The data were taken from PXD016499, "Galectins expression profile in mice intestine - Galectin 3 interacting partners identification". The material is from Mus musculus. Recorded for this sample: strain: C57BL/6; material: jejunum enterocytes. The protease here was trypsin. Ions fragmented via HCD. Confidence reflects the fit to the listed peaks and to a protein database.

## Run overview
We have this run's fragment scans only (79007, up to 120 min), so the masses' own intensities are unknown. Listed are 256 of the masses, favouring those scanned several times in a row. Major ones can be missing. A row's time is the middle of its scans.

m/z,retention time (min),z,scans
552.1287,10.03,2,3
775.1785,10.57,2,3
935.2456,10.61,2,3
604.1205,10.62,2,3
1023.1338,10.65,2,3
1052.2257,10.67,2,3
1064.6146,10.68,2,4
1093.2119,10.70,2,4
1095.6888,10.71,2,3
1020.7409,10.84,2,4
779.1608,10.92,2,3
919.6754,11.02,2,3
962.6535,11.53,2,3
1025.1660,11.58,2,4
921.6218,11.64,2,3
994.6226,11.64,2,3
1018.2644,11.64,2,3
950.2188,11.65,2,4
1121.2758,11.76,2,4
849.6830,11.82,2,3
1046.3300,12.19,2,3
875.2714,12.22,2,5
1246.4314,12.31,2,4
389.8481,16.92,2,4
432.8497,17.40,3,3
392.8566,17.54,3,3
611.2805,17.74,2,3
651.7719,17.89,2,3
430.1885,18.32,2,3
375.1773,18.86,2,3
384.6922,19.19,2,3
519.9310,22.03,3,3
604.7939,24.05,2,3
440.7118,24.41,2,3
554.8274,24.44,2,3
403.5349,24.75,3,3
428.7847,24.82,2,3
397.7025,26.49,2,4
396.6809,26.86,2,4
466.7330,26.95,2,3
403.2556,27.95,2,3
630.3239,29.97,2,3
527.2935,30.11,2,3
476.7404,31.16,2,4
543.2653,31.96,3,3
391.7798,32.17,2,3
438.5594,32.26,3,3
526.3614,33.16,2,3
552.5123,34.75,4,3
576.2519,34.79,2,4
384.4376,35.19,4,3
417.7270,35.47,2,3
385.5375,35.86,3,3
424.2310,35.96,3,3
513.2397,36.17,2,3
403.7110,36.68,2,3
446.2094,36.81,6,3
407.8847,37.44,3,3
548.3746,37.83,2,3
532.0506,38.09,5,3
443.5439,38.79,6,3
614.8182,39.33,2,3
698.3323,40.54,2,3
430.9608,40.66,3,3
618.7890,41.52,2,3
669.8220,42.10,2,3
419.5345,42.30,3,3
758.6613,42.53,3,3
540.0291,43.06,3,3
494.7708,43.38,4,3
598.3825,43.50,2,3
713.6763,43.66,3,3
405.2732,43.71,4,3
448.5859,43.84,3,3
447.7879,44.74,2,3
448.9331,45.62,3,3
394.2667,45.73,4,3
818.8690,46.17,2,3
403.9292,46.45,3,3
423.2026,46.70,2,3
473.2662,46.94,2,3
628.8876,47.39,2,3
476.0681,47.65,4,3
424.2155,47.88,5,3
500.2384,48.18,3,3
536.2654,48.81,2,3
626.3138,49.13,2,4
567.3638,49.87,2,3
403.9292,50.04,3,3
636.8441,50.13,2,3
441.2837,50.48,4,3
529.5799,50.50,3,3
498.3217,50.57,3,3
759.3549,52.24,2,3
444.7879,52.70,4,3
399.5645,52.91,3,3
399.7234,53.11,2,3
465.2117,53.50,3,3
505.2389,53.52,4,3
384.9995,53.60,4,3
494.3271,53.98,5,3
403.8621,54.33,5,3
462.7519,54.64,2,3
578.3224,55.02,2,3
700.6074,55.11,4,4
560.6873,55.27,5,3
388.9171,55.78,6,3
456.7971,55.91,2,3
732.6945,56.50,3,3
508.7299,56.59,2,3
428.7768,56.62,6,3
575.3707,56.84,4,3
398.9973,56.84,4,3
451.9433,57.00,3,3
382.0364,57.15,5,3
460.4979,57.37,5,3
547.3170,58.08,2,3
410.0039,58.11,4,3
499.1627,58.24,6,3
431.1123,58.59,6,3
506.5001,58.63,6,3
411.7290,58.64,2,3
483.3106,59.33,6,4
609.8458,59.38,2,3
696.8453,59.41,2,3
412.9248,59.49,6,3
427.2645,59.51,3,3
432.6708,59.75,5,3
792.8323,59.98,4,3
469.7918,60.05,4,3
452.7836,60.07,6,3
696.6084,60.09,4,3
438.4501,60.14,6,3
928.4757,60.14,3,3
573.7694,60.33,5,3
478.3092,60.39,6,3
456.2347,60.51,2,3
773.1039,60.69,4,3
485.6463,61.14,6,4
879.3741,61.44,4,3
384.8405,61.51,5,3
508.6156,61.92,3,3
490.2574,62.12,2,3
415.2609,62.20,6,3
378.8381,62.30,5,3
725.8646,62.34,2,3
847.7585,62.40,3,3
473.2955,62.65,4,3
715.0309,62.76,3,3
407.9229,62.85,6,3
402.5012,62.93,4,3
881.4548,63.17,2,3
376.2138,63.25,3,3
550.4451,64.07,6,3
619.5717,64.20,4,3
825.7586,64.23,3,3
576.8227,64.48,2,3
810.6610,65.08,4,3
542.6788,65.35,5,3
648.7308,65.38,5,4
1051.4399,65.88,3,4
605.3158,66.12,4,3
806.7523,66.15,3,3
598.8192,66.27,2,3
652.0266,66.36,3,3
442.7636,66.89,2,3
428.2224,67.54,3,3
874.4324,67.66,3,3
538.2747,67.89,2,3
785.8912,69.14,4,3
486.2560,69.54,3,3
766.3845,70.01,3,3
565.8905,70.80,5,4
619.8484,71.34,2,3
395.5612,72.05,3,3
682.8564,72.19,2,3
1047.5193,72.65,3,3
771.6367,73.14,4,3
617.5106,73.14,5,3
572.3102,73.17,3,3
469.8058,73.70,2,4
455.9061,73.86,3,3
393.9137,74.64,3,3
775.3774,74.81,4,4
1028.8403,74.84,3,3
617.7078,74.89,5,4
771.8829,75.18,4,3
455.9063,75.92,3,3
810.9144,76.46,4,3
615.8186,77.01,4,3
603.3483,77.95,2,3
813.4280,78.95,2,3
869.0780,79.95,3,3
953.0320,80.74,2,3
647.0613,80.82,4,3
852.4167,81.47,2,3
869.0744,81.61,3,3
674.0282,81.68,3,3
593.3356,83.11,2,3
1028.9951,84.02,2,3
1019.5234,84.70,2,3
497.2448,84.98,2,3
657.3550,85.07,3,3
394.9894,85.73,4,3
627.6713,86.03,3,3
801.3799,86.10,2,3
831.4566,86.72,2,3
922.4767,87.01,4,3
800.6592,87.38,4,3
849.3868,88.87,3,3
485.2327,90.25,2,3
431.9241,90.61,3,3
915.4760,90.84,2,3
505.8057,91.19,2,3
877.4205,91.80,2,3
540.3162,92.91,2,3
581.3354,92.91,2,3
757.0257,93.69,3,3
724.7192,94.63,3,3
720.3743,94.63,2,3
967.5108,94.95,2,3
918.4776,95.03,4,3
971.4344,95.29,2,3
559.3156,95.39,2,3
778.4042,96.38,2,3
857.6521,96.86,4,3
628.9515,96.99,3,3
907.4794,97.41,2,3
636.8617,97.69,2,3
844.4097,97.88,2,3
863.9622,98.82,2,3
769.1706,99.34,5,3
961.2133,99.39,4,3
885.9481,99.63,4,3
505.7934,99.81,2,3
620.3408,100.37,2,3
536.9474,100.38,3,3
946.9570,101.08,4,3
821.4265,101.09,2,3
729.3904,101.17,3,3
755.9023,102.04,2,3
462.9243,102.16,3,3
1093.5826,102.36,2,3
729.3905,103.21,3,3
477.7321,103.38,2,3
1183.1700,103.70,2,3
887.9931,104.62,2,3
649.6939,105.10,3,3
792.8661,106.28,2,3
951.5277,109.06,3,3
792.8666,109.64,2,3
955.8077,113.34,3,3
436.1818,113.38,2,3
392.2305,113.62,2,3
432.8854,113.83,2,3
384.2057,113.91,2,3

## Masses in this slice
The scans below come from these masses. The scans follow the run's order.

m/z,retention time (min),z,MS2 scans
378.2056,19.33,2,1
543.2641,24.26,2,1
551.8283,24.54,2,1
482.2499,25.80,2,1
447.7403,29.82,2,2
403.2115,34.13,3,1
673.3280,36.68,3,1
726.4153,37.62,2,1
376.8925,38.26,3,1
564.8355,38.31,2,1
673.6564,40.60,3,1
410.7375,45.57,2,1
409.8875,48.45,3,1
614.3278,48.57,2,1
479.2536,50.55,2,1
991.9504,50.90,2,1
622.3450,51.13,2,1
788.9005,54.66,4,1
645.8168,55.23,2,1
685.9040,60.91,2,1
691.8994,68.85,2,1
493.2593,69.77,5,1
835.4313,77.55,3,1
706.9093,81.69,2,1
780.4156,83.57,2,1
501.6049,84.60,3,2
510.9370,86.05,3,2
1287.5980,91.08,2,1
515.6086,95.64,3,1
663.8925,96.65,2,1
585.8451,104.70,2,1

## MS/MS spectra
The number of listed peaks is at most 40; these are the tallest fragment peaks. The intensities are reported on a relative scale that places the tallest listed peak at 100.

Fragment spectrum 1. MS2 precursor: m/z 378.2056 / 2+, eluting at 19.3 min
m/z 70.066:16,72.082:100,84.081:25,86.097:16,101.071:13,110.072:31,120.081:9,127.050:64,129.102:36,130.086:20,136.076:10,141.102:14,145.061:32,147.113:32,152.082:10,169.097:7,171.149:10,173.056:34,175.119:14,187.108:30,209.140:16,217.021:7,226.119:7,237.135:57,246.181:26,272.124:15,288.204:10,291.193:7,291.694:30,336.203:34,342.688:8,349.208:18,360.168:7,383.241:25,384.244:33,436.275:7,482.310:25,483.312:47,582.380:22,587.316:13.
Likeliest peptide: APSPDIR
Estimated probability: 0.50
Other possibilities: APPVSER (confidence 0.15); something else (confidence 0.35)
The evidence is split between these peptides.
Peak assignments, taking the likeliest candidate:
70.07 → immonium P
86.10 → immonium L/I
141.10 → a2
169.10 → b2
175.12 → y1
288.20 → y2
342.69 → y6^2+
587.32 → y5

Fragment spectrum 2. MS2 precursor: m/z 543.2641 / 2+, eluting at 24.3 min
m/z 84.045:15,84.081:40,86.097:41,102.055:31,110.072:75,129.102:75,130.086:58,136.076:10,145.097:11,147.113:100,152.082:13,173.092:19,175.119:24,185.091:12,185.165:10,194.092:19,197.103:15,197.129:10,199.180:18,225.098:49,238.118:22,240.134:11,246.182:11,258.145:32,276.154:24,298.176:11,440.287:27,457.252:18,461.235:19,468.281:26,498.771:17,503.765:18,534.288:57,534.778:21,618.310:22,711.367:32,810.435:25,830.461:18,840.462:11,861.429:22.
Likeliest peptide: HSPNC(+57.02)PFVK
Estimated probability: 0.90
Peak assignments:
84.08 → immonium K-NH3
110.07 → immonium H
129.10 → y1-H2O
130.09 → y1-NH3
147.11 → y1
197.10 → a2
225.10 → b2
246.18 → y2
861.43 → y7

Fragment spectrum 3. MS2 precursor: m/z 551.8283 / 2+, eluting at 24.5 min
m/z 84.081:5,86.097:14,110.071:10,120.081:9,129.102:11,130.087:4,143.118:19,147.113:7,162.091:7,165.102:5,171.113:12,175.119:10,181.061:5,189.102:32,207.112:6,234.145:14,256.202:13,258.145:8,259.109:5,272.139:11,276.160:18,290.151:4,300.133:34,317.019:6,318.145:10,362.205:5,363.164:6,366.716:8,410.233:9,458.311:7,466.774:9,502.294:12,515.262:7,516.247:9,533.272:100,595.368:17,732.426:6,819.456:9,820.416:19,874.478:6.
Likeliest peptide: VALSHHLVAR
Estimated probability: 0.99
Peak assignments:
86.10 → immonium L/I
110.07 → immonium H
143.12 → a2
171.11 → b2
175.12 → y1
256.20 → a3
366.72 → y6^2+
410.23 → y7^2+
458.31 → y4
466.77 → y8^2+
502.29 → y9^2+
595.37 → y5
732.43 → y6
819.46 → y7

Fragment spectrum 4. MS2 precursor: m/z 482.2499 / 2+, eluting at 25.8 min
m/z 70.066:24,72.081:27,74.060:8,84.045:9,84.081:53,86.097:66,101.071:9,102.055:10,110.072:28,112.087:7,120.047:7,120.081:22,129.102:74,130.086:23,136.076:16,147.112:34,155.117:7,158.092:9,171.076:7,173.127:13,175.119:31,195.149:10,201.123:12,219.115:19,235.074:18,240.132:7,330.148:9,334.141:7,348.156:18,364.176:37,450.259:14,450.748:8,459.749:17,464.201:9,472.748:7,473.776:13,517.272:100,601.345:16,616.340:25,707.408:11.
Likeliest peptide: LSM(+15.99)VPSSAR
Estimated probability: 0.98
Peak assignments:
70.07 → immonium P
72.08 → immonium V
86.10 → immonium L/I
112.09 → immonium R-NH3
158.09 → y1-NH3
173.13 → a2
175.12 → y1
201.12 → b2
330.15 → b3-H2O
334.14 → int SM(+15.99)V
348.16 → b3
517.27 → y5
616.34 → y6

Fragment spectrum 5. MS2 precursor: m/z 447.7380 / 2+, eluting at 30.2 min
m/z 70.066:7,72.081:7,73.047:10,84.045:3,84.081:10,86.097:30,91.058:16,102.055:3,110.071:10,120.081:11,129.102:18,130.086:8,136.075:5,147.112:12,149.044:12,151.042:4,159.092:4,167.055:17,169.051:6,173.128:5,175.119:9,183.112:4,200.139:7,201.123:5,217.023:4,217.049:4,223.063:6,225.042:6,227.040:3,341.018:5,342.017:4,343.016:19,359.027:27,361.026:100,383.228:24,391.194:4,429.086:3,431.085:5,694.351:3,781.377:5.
Likeliest peptide: SLFEDKR
Estimated probability: 0.40
Other possibilities: ISDFGLSR (confidence 0.05); something else (confidence 0.55)
The evidence is split between these peptides.
Peak assignments, taking the likeliest candidate:
84.05 → immonium E-H2O
84.08 → immonium K-NH3
86.10 → immonium L/I
102.06 → immonium E
120.08 → immonium F
173.13 → a2
175.12 → y1
183.11 → b2-H2O
201.12 → b2
694.35 → y5

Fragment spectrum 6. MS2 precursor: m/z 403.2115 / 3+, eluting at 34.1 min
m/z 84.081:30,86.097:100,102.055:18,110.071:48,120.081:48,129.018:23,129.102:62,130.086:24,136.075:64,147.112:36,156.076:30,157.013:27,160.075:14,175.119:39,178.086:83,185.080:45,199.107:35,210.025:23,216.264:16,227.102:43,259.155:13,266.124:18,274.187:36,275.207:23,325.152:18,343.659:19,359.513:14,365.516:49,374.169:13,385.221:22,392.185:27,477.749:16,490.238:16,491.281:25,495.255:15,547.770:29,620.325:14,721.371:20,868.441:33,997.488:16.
Likeliest peptide: LPEFTESEKK
Estimated probability: 0.99
Peak assignments:
84.08 → immonium K-NH3
86.10 → immonium L/I
102.06 → immonium E
120.08 → immonium F
129.10 → y1-H2O
130.09 → y1-NH3
147.11 → y1
275.21 → y2
365.52 → y9^3+
374.17 → int PEF
490.24 → y8-H2O^2+
491.28 → y4
547.77 → y9^2+
620.33 → y5
721.37 → y6
868.44 → y7
997.49 → y8

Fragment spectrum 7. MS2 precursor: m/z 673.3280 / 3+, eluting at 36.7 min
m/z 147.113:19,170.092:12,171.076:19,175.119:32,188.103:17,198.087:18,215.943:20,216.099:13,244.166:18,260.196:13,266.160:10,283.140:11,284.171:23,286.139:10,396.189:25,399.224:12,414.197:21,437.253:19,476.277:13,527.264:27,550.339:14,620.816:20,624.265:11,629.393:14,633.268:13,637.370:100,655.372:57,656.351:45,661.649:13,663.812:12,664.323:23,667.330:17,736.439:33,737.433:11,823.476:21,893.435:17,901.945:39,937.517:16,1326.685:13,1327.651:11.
Likeliest peptide: QSPANGHSSTNNSVSIYVR
Estimated probability: 0.99
Peak assignments:
175.12 → y1
188.10 → a2
198.09 → b2-H2O
216.10 → b2
283.14 → int PAN
437.25 → y3
550.34 → y4
633.27 → b13-NH3^2+
637.37 → y5
667.33 → precursor-H2O^3+
736.44 → y6
823.48 → y7
893.44 → y17-NH3^2+
901.95 → y17^2+
937.52 → y8
1326.69 → y12

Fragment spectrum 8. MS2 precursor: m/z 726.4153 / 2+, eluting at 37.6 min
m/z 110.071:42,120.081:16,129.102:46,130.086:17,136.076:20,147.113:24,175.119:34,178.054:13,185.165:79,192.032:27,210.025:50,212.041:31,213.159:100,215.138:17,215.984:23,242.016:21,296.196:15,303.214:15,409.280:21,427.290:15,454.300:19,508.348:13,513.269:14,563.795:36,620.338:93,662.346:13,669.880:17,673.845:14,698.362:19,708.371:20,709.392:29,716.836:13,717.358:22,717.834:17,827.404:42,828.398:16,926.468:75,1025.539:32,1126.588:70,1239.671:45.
Likeliest peptide: IVITVVEEHERK
Estimated probability: 0.99
Peak assignments:
110.07 → immonium H
129.10 → y1-H2O
130.09 → y1-NH3
147.11 → y1
185.17 → a2
213.16 → b2
215.14 → int IT
303.21 → y2
409.28 → b4-H2O
427.29 → b4
508.35 → b5-H2O
513.27 → y8^2+
563.80 → y9^2+
620.34 → y10^2+
669.88 → y11^2+
698.36 → y5
827.40 → y6
926.47 → y7
1025.54 → y8
1126.59 → y9
1239.67 → y10

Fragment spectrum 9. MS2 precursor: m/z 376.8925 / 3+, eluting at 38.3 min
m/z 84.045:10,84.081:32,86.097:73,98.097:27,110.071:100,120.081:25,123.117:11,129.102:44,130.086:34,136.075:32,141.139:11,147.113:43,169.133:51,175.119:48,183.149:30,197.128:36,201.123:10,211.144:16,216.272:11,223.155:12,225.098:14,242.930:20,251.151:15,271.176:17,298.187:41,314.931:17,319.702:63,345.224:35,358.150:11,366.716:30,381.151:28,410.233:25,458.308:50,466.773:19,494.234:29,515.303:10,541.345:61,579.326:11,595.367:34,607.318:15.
Compared with scan 3, this peptide measures about 26.01 Da heavier. Shared peaks include scan 3's y1, y4, y5, y6^2+, y7^2+ and y8^2+. Moved by the same mass: scan 3's b2 to 197.13.
Likeliest peptide: (+26.02)-VALSHHLVAR
Estimated probability: 0.70
Other possibilities: something else (confidence 0.30)
Peak assignments:
86.10 → immonium L/I
98.10 → a1
110.07 → immonium H
169.13 → a2
175.12 → y1
197.13 → b2
201.12 → int LS
223.16 → int HL-CO
225.10 → int SH
251.15 → int HL
298.19 → y5^2+
345.22 → y3
366.72 → y6^2+
410.23 → y7^2+
458.31 → y4
466.77 → y8^2+
595.37 → y5

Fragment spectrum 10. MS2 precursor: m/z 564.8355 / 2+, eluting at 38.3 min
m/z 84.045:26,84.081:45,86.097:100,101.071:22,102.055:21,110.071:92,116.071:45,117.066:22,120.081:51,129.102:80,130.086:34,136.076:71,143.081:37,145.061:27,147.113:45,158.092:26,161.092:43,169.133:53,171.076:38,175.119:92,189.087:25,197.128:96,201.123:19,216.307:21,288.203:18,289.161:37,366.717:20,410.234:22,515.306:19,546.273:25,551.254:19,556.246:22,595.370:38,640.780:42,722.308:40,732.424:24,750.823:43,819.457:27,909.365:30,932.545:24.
Likeliest peptide: (+26.02)-VALSHHLVAR
Estimated probability: 0.30
Other possibilities: something else (confidence 0.70)
Peak assignments:
86.10 → immonium L/I
110.07 → immonium H
158.09 → y1-NH3
169.13 → a2
175.12 → y1
197.13 → b2
366.72 → y6^2+
410.23 → y7^2+
595.37 → y5
732.42 → y6
819.46 → y7
932.55 → y8

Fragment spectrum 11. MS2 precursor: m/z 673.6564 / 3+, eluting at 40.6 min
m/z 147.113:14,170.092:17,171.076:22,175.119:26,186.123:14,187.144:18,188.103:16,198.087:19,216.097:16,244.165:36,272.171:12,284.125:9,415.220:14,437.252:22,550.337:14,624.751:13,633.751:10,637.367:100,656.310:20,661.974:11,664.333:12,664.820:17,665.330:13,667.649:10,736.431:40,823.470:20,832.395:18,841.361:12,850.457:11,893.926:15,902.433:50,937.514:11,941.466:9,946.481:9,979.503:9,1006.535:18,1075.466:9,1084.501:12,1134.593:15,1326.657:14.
Compared with scan 7, the neutral mass is about 0.99 Da heavier. Shared peaks include scan 7's y1, y3, y4, y5, y6, y7, y8 and y12. Shifted by that mass, divided by the ion's charge: that scan's y17^2+ to 902.43.
Likeliest peptide: QSPAN(+0.98)GHSSTNNSVSIYVR
Estimated probability: 0.90
Peak assignments:
175.12 → y1
188.10 → a2
198.09 → b2-H2O
216.10 → b2
284.13 → int PAN(+0.98)
437.25 → y3
550.34 → y4
633.75 → b13-NH3^2+
637.37 → y5
667.65 → precursor-H2O^3+
736.43 → y6
823.47 → y7
893.93 → y17-NH3^2+
902.43 → y17^2+
937.51 → y8
1134.59 → y10-H2O
1326.66 → y12

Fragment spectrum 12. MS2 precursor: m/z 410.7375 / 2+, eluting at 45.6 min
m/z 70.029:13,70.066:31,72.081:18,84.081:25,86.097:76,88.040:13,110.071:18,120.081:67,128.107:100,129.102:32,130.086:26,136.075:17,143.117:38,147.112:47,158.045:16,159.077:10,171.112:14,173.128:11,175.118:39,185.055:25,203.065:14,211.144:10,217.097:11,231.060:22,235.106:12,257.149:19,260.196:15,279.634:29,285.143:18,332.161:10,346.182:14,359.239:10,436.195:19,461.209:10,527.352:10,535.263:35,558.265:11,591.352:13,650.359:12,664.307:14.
Likeliest peptide: unidentified

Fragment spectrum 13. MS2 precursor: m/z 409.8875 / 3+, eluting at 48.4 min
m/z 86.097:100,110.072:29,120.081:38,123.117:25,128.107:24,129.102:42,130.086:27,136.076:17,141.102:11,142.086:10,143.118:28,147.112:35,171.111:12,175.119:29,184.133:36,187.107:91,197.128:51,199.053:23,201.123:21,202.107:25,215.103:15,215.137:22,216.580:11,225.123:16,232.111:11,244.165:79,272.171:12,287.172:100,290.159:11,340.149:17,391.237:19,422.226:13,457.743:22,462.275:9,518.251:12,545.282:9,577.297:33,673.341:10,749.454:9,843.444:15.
Likeliest peptide: DVVAGIQHNFK
Estimated probability: 0.99
Peak assignments:
86.10 → immonium L/I
110.07 → immonium H
120.08 → immonium F
129.10 → y1-H2O
130.09 → y1-NH3
147.11 → y1
187.11 → a2
215.10 → b2
422.23 → y7^2+
457.74 → y8^2+
545.28 → y4
673.34 → y5
843.44 → y7

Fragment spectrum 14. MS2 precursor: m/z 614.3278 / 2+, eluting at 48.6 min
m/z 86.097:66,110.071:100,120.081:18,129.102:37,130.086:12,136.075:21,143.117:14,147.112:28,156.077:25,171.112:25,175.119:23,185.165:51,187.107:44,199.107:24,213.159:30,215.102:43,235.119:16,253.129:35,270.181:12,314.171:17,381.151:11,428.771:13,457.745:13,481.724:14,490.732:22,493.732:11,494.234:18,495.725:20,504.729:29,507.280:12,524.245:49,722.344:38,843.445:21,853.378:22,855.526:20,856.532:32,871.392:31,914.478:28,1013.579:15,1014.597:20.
Same neutral mass as scan 13, at another charge and at about the same time. Shared peaks include that scan's b2, y1, y7 and y8^2+.
Likeliest peptide: DVVAGIQHNFK
Estimated probability: 0.90
Peak assignments:
86.10 → immonium L/I
110.07 → immonium H
120.08 → immonium F
129.10 → y1-H2O
130.09 → y1-NH3
147.11 → y1
187.11 → a2
215.10 → b2
270.18 → int VVA
314.17 → b3
457.75 → y8^2+
507.28 → y9^2+
843.45 → y7
914.48 → y8

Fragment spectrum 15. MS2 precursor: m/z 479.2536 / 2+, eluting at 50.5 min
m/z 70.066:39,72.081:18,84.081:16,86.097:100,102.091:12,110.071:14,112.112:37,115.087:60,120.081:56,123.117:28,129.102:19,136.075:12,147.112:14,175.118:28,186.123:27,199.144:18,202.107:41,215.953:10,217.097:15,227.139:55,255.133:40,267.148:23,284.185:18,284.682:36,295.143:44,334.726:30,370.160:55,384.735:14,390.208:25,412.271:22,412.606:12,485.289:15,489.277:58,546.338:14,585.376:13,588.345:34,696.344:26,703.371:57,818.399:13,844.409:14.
Likeliest peptide: (+26.02)-IDDVVNTR
Estimated probability: 0.85
Other possibilities: something else (confidence 0.15)
Peak assignments:
72.08 → immonium V
86.10 → immonium L/I
112.11 → a1
175.12 → y1
199.14 → int VV
227.14 → a2
255.13 → b2
370.16 → b3
390.21 → y3
489.28 → y4
588.35 → y5
703.37 → y6
818.40 → y7

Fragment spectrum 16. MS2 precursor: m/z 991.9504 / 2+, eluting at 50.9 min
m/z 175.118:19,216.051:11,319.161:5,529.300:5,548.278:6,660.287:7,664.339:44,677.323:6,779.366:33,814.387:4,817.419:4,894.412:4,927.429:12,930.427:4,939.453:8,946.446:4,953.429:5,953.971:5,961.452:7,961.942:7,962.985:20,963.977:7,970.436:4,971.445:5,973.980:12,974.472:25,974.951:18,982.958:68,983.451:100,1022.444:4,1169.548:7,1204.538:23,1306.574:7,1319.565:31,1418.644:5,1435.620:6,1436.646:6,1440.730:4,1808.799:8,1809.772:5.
Likeliest peptide: EVYREHFQDDVFNER
Estimated probability: 0.99
Peak assignments:
175.12 → y1
548.28 → b4
660.29 → b10^2+
664.34 → y5
677.32 → b5
779.37 → y6
814.39 → b6
927.43 → y14^2+
961.45 → b7
982.96 → precursor-H2O^2+
983.45 → precursor-NH3^2+
1022.44 → y8
1204.54 → b9
1306.57 → y10
1319.57 → b10
1418.64 → b11
1435.62 → y11
1808.80 → b14

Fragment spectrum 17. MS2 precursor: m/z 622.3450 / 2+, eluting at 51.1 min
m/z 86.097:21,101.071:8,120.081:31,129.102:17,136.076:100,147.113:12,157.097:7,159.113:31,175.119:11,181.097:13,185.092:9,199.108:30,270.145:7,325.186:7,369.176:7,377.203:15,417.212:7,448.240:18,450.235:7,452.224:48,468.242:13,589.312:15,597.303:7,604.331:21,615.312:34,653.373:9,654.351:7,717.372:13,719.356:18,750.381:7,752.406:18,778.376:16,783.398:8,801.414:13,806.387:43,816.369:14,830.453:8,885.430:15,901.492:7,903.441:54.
Likeliest peptide: LTQALQGPLM(+15.99)R
Estimated probability: 0.90
Peak assignments:
86.10 → immonium L/I
101.07 → immonium Q
175.12 → y1
325.19 → b3-H2O
589.31 → y5
653.37 → y6-CH4SO
717.37 → y6
830.45 → y7
901.49 → y8

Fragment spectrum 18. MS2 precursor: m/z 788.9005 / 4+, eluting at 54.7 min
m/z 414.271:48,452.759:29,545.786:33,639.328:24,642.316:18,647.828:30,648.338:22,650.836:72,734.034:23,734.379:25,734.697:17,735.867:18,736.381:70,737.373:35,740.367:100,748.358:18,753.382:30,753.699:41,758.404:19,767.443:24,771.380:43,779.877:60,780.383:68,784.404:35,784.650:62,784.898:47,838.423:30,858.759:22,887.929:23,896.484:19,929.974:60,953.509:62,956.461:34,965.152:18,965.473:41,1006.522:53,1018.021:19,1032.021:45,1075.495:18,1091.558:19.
Likeliest peptide: RLQNVGVHVTHHHVEDGFHGTFSFPGLK
Estimated probability: 0.90
Peak assignments:
414.27 → y4
452.76 → b8^2+
545.79 → y10^2+
639.33 → b17^3+
647.83 → y12^2+
734.03 → b19^3+
758.40 → b13^2+
767.44 → b7
784.40 → precursor-H2O^4+
784.65 → precursor-NH3^4+
784.90 → precursor-NH3^4+ iso1
887.93 → y16^2+
896.48 → y8
929.97 → b16^2+
953.51 → y9
956.46 → y17^2+
1032.02 → b18^2+

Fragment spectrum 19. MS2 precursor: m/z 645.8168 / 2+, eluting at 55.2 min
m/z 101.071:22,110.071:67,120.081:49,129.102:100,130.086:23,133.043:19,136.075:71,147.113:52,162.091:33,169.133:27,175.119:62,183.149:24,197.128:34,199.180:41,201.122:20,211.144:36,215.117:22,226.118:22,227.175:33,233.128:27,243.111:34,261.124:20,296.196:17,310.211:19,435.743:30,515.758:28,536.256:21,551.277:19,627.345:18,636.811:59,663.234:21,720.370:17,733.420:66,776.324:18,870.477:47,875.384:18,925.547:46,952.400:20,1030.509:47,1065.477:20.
Likeliest peptide: (+42.01)-FAC(+57.02)HSASLTVR
Estimated probability: 0.75
Other possibilities: something else (confidence 0.25)
Peak assignments:
110.07 → immonium H
120.08 → immonium F
133.04 → immonium C(cam)
162.09 → a1
175.12 → y1
201.12 → int SL
233.13 → a2
243.11 → b2-H2O
261.12 → b2
435.74 → y8^2+
515.76 → y9^2+
551.28 → y10^2+
636.81 → precursor-H2O^2+
733.42 → y7
870.48 → y8
1030.51 → y9

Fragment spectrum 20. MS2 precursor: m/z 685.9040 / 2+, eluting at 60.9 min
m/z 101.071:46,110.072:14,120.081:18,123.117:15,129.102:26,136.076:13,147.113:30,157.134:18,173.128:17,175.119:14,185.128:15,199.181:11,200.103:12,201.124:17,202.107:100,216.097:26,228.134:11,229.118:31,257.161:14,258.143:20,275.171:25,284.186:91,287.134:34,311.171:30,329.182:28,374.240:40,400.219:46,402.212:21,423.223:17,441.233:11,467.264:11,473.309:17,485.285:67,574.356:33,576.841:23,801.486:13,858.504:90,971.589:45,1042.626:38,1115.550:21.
Likeliest peptide: LSQALGNITVVQK
Estimated probability: 0.99
Peak assignments:
101.07 → immonium Q
129.10 → y1-H2O
147.11 → y1
157.13 → int AL-CO
173.13 → a2
185.13 → int AL
200.10 → int QA
201.12 → b2
216.10 → int SQ
228.13 → int NI
257.16 → y2-H2O
258.14 → y2-NH3
275.17 → y2
287.13 → int SQA
311.17 → b3-H2O
329.18 → b3
374.24 → y3
400.22 → b4
473.31 → y4
574.36 → y5
576.84 → y11-H2O^2+
801.49 → y7
858.50 → y8
971.59 → y9
1042.63 → y10

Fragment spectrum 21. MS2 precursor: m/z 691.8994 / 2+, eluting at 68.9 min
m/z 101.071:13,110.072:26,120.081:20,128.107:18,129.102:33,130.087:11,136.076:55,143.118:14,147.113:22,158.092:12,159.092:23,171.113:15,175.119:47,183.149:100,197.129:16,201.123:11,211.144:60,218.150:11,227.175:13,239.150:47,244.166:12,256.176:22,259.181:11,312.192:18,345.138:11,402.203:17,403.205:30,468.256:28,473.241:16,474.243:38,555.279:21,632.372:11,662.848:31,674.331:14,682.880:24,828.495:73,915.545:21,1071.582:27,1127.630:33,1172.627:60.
Likeliest peptide: VRPDTIIQVWR
Estimated probability: 0.90
Peak assignments:
101.07 → immonium Q
158.09 → y1-NH3
159.09 → immonium W
175.12 → y1
239.15 → b2-NH3
256.18 → b2
468.26 → b4
915.55 → y7
1127.63 → y9

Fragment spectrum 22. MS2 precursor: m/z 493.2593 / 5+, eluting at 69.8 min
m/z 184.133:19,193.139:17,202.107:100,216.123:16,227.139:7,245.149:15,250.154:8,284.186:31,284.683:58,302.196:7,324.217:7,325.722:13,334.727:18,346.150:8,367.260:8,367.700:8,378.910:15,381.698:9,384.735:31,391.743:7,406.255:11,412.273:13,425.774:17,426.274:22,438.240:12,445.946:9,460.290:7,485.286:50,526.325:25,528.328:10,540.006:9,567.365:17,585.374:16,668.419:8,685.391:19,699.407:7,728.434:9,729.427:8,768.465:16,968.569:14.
Likeliest peptide: REEHPLLYLYYEELKQNPK
Estimated probability: 0.60
Other possibilities: something else (confidence 0.40)
Peak assignments:
227.14 → y2-NH3
381.70 → b6^2+
438.24 → b7^2+

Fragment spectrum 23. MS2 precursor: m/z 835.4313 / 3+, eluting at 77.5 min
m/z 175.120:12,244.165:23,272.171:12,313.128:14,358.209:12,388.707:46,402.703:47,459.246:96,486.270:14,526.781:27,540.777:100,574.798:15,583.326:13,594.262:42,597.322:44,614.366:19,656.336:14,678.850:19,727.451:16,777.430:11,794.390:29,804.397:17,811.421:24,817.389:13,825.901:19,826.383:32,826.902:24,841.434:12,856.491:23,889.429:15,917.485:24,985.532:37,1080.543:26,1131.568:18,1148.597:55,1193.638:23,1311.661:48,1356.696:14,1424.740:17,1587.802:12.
Likeliest peptide: (+42.01)-REEHPLLYLYYEELKQNPK
Estimated probability: 0.45
Other possibilities: something else (confidence 0.55)
Peak assignments:
244.17 → y2
358.21 → y3
402.70 → b6^2+
459.25 → b7^2+
486.27 → y4
540.78 → b8^2+
574.80 → y9^2+
594.26 → b4
597.32 → b9^2+
614.37 → y5
656.34 → y10^2+
678.85 → b10^2+
727.45 → y6
804.40 → b6
856.49 → y7
889.43 → b13^2+
917.49 → b7
985.53 → y8
1080.54 → b8
1131.57 → y9-NH3
1148.60 → y9
1193.64 → b9
1311.66 → y10
1356.70 → b10
1424.74 → y11
1587.80 → y12

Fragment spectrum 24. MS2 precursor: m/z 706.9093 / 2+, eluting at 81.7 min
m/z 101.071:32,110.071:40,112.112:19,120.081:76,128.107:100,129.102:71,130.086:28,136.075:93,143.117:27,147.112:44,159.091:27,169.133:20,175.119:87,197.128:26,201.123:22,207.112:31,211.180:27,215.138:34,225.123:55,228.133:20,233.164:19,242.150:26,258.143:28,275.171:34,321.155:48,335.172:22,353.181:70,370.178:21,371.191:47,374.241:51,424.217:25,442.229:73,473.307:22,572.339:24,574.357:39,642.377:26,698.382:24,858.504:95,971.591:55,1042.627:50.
Relative to scan 20, the neutral mass is about 42.01 Da heavier. Recurring here: that scan's y1, y2, y3, y4, y5, y8, y9 and y10. Shifted by that mass: scan 20's b3 to 371.19, b4 to 442.23.
Likeliest peptide: (+42.01)-LSQALGNITVVQK
Estimated probability: 0.85
Other possibilities: something else (confidence 0.15)
Peak assignments:
101.07 → immonium Q
128.11 → a1
129.10 → y1-H2O
130.09 → y1-NH3
147.11 → y1
201.12 → int TV
215.14 → a2
225.12 → b2-H2O
228.13 → int NI
242.15 → int ALG
258.14 → y2-NH3
275.17 → y2
353.18 → b3-H2O
371.19 → b3
374.24 → y3
424.22 → b4-H2O
442.23 → b4
473.31 → y4
574.36 → y5
858.50 → y8
971.59 → y9
1042.63 → y10

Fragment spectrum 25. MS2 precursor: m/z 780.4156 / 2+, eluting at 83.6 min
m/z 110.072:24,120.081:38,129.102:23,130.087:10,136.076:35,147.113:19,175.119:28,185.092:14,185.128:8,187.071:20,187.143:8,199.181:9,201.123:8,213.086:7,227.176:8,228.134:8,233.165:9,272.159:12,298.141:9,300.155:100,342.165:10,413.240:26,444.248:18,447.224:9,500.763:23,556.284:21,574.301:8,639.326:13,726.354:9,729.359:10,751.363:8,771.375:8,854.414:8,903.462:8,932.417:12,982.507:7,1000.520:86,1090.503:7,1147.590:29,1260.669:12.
Likeliest peptide: DAILFPSFIH(+57.02)SQK
Estimated probability: 0.35
Other possibilities: DALLFPSFIH(+57.02)SQK (confidence 0.35); something else (confidence 0.30)
The sequence fits with Ile and with Leu.
Peak assignments, taking the likeliest candidate:
110.07 → immonium H
120.08 → immonium F
129.10 → y1-H2O
130.09 → y1-NH3
147.11 → y1
185.09 → int PS
185.13 → int AI
187.07 → b2
199.18 → int IL-CO
227.18 → int IL
272.16 → a3
300.16 → b3
413.24 → b4
500.76 → y8^2+
556.28 → y4
574.30 → y9^2+
639.33 → int PSFIH(+57.02)
726.35 → int PSFIH(+57.02)S
903.46 → y7
982.51 → y8-H2O
1000.52 → y8
1147.59 → y9
1260.67 → y10

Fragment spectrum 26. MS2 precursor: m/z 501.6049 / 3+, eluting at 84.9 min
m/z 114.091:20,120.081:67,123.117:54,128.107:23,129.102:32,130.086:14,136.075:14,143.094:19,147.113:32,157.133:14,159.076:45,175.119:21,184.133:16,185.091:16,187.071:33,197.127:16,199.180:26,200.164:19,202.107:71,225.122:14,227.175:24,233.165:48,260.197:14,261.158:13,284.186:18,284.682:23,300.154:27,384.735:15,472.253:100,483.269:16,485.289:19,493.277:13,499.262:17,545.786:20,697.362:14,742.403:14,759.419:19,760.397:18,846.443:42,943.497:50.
Likeliest peptide: DAILFPSFIHSQK
Estimated probability: 0.50
Other possibilities: DALLFPSFIHSQK (confidence 0.50)
The sequence fits with Ile and with Leu.
Peak assignments, taking the likeliest candidate:
120.08 → immonium F
129.10 → y1-H2O
130.09 → y1-NH3
147.11 → y1
159.08 → a2
185.09 → int PS
187.07 → b2
199.18 → int IL-CO
227.18 → int IL
233.17 → int LF-CO
261.16 → int LF
300.15 → b3
472.25 → y8^2+
499.26 → y4
545.79 → y9^2+
759.42 → y6
846.44 → y7
943.50 → y8

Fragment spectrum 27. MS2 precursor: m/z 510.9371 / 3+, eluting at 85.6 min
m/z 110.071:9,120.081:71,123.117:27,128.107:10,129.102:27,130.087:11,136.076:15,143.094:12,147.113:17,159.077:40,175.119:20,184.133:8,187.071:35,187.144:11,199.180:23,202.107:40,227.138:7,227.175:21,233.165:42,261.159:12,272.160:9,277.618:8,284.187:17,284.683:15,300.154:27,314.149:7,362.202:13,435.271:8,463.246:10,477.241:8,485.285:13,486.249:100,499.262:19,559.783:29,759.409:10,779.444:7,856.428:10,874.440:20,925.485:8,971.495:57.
Likeliest peptide: DAILFPS(+27.99)FIHSQK
Estimated probability: 0.45
Other possibilities: DALLFPS(+27.99)FIHSQK (confidence 0.45)
The sequence fits with Ile and with Leu.
Peak assignments, taking the likeliest candidate:
110.07 → immonium H
120.08 → immonium F
129.10 → y1-H2O
130.09 → y1-NH3
147.11 → y1
159.08 → a2
187.07 → b2
199.18 → int IL-CO
227.18 → int IL
233.17 → int LF-CO
261.16 → int LF
272.16 → a3
300.15 → b3
362.20 → y3
477.24 → y8-H2O^2+
486.25 → y8^2+
499.26 → y4
559.78 → y9^2+
759.41 → y6
856.43 → y7-H2O
874.44 → y7
971.50 → y8

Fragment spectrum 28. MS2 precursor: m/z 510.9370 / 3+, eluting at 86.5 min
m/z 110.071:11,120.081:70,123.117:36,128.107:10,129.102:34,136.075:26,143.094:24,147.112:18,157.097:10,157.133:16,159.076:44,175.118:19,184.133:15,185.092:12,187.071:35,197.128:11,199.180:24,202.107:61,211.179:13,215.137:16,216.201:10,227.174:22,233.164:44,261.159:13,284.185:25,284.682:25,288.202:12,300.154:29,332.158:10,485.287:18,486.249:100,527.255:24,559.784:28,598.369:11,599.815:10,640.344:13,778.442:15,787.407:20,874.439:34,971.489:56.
Likeliest peptide: DAILFPSFIHS(+27.99)QK
Estimated probability: 0.45
Other possibilities: DALLFPSFIHS(+27.99)QK (confidence 0.45)
The sequence fits with Ile and with Leu.
Peak assignments, taking the likeliest candidate:
110.07 → immonium H
120.08 → immonium F
129.10 → y1-H2O
147.11 → y1
157.10 → int PS-CO
159.08 → a2
185.09 → int PS
187.07 → b2
199.18 → int IL-CO
227.17 → int IL
233.16 → int LF-CO
261.16 → int LF
300.15 → b3
332.16 → int FPS
486.25 → y8^2+
527.26 → y4
559.78 → y9^2+
640.34 → y5
787.41 → y6
874.44 → y7
971.49 → y8

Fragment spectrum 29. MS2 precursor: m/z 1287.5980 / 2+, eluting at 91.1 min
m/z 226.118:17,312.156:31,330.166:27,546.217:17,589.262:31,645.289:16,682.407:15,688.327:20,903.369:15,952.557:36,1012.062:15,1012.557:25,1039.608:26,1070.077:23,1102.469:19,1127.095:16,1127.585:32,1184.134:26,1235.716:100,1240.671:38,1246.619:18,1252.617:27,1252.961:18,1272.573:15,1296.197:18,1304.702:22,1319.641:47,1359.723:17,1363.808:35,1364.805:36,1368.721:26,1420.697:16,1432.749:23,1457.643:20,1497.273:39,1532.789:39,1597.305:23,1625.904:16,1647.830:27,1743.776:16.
Likeliest peptide: SVSDSILEC(+57.02)YTPAQTTSDEFPVK
Estimated probability: 0.60
Other possibilities: something else (confidence 0.40)
Peak assignments:
1319.64 → y12
1420.70 → y13
1743.78 → y15

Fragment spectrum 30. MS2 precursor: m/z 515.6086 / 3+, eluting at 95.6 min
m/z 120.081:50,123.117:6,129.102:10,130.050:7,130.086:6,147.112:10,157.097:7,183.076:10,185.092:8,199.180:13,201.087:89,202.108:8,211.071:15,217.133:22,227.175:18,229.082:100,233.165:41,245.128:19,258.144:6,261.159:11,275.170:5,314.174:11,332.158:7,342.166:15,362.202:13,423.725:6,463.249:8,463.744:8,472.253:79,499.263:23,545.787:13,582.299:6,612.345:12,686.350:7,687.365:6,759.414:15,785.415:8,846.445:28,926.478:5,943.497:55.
Likeliest peptide: (+42.01)-DAILFPSFIHSQK
Estimated probability: 0.40
Other possibilities: (+42.01)-DALLFPSFIHSQK (confidence 0.40); something else (confidence 0.20)
The sequence fits with Ile and with Leu.
Peak assignments, taking the likeliest candidate:
120.08 → immonium F
129.10 → y1-H2O
130.05 → a1
130.09 → y1-NH3
147.11 → y1
157.10 → int PS-CO
185.09 → int PS
199.18 → int IL-CO
201.09 → a2
211.07 → b2-H2O
217.13 → int FP-CO
227.18 → int IL
229.08 → b2
233.17 → int LF-CO
245.13 → int FP
258.14 → y2-NH3
261.16 → int LF
275.17 → y2
314.17 → a3
332.16 → int FPS
342.17 → b3
362.20 → y3
423.73 → y7^2+
463.25 → y8-H2O^2+
463.74 → y8-NH3^2+
472.25 → y8^2+
499.26 → y4
545.79 → y9^2+
582.30 → int PSFIH
612.35 → y5
759.41 → y6
846.45 → y7
926.48 → y8-NH3
943.50 → y8

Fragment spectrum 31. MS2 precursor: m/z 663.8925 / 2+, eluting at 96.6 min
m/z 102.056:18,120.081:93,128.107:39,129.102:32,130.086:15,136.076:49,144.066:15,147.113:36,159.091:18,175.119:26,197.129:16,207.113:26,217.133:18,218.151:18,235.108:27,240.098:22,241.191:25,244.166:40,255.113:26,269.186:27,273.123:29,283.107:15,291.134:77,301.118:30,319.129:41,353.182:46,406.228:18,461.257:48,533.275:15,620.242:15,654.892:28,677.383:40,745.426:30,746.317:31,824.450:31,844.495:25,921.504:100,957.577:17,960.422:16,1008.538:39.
Likeliest peptide: QQLLVLVEWAK
Estimated probability: 0.99
Peak assignments:
102.06 → immonium E
129.10 → y1-H2O
130.09 → y1-NH3
147.11 → y1
159.09 → immonium W
218.15 → y2
240.10 → b2-NH3
353.18 → b3-NH3
533.28 → y4
654.89 → precursor-H2O^2+
745.43 → y6
844.50 → y7
957.58 → y8

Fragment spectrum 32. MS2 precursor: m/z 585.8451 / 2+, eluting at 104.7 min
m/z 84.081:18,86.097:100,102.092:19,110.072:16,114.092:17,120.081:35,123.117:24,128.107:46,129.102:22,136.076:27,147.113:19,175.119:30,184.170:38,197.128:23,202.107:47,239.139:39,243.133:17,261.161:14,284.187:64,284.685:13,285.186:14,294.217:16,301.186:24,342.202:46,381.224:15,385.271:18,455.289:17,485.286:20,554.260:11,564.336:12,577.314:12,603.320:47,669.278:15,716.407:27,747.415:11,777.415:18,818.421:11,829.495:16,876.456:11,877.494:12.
Likeliest peptide: (+27.99)-TLVLIGASGVGR
Estimated probability: 0.35
Other possibilities: something else (confidence 0.65)
Peak assignments:
86.10 → immonium L/I
175.12 → y1
243.13 → b2
342.20 → b3
455.29 → b4
603.32 → y7
716.41 → y8
829.50 → y9

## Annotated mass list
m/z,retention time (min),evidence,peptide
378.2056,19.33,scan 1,APSPDIR (only a guess)
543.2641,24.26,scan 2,HSPNC(+57.02)PFVK
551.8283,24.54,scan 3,VALSHHLVAR
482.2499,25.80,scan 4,LSM(+15.99)VPSSAR
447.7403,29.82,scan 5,SLFEDKR (only a guess)
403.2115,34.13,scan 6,LPEFTESEKK
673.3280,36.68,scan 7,QSPANGHSSTNNSVSIYVR
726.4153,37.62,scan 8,IVITVVEEHERK
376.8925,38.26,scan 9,(+26.02)-VALSHHLVAR (uncertain)
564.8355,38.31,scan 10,(+26.02)-VALSHHLVAR (only a guess)
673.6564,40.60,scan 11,QSPAN(+0.98)GHSSTNNSVSIYVR
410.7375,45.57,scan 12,not assigned
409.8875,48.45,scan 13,DVVAGIQHNFK
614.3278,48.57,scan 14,DVVAGIQHNFK
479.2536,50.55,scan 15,(+26.02)-IDDVVNTR
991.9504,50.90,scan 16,EVYREHFQDDVFNER
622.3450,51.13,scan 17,LTQALQGPLM(+15.99)R
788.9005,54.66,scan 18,RLQNVGVHVTHHHVEDGFHGTFSFPGLK
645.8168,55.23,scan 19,(+42.01)-FAC(+57.02)HSASLTVR (uncertain)
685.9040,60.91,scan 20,LSQALGNITVVQK
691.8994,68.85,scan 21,VRPDTIIQVWR
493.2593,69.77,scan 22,REEHPLLYLYYEELKQNPK (uncertain)
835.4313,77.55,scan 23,(+42.01)-REEHPLLYLYYEELKQNPK (only a guess)
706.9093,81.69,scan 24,(+42.01)-LSQALGNITVVQK
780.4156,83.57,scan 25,DAILFPSFIH(+57.02)SQK (only a guess)
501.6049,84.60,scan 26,DAILFPSFIHSQK (I or L uncertain)
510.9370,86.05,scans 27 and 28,DAILFPS(+27.99)FIHSQK (I or L uncertain)
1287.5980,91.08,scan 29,SVSDSILEC(+57.02)YTPAQTTSDEFPVK (uncertain)
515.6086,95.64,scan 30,(+42.01)-DAILFPSFIHSQK (I or L uncertain)
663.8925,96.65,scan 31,QQLLVLVEWAK
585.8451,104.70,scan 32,(+27.99)-TLVLIGASGVGR (only a guess)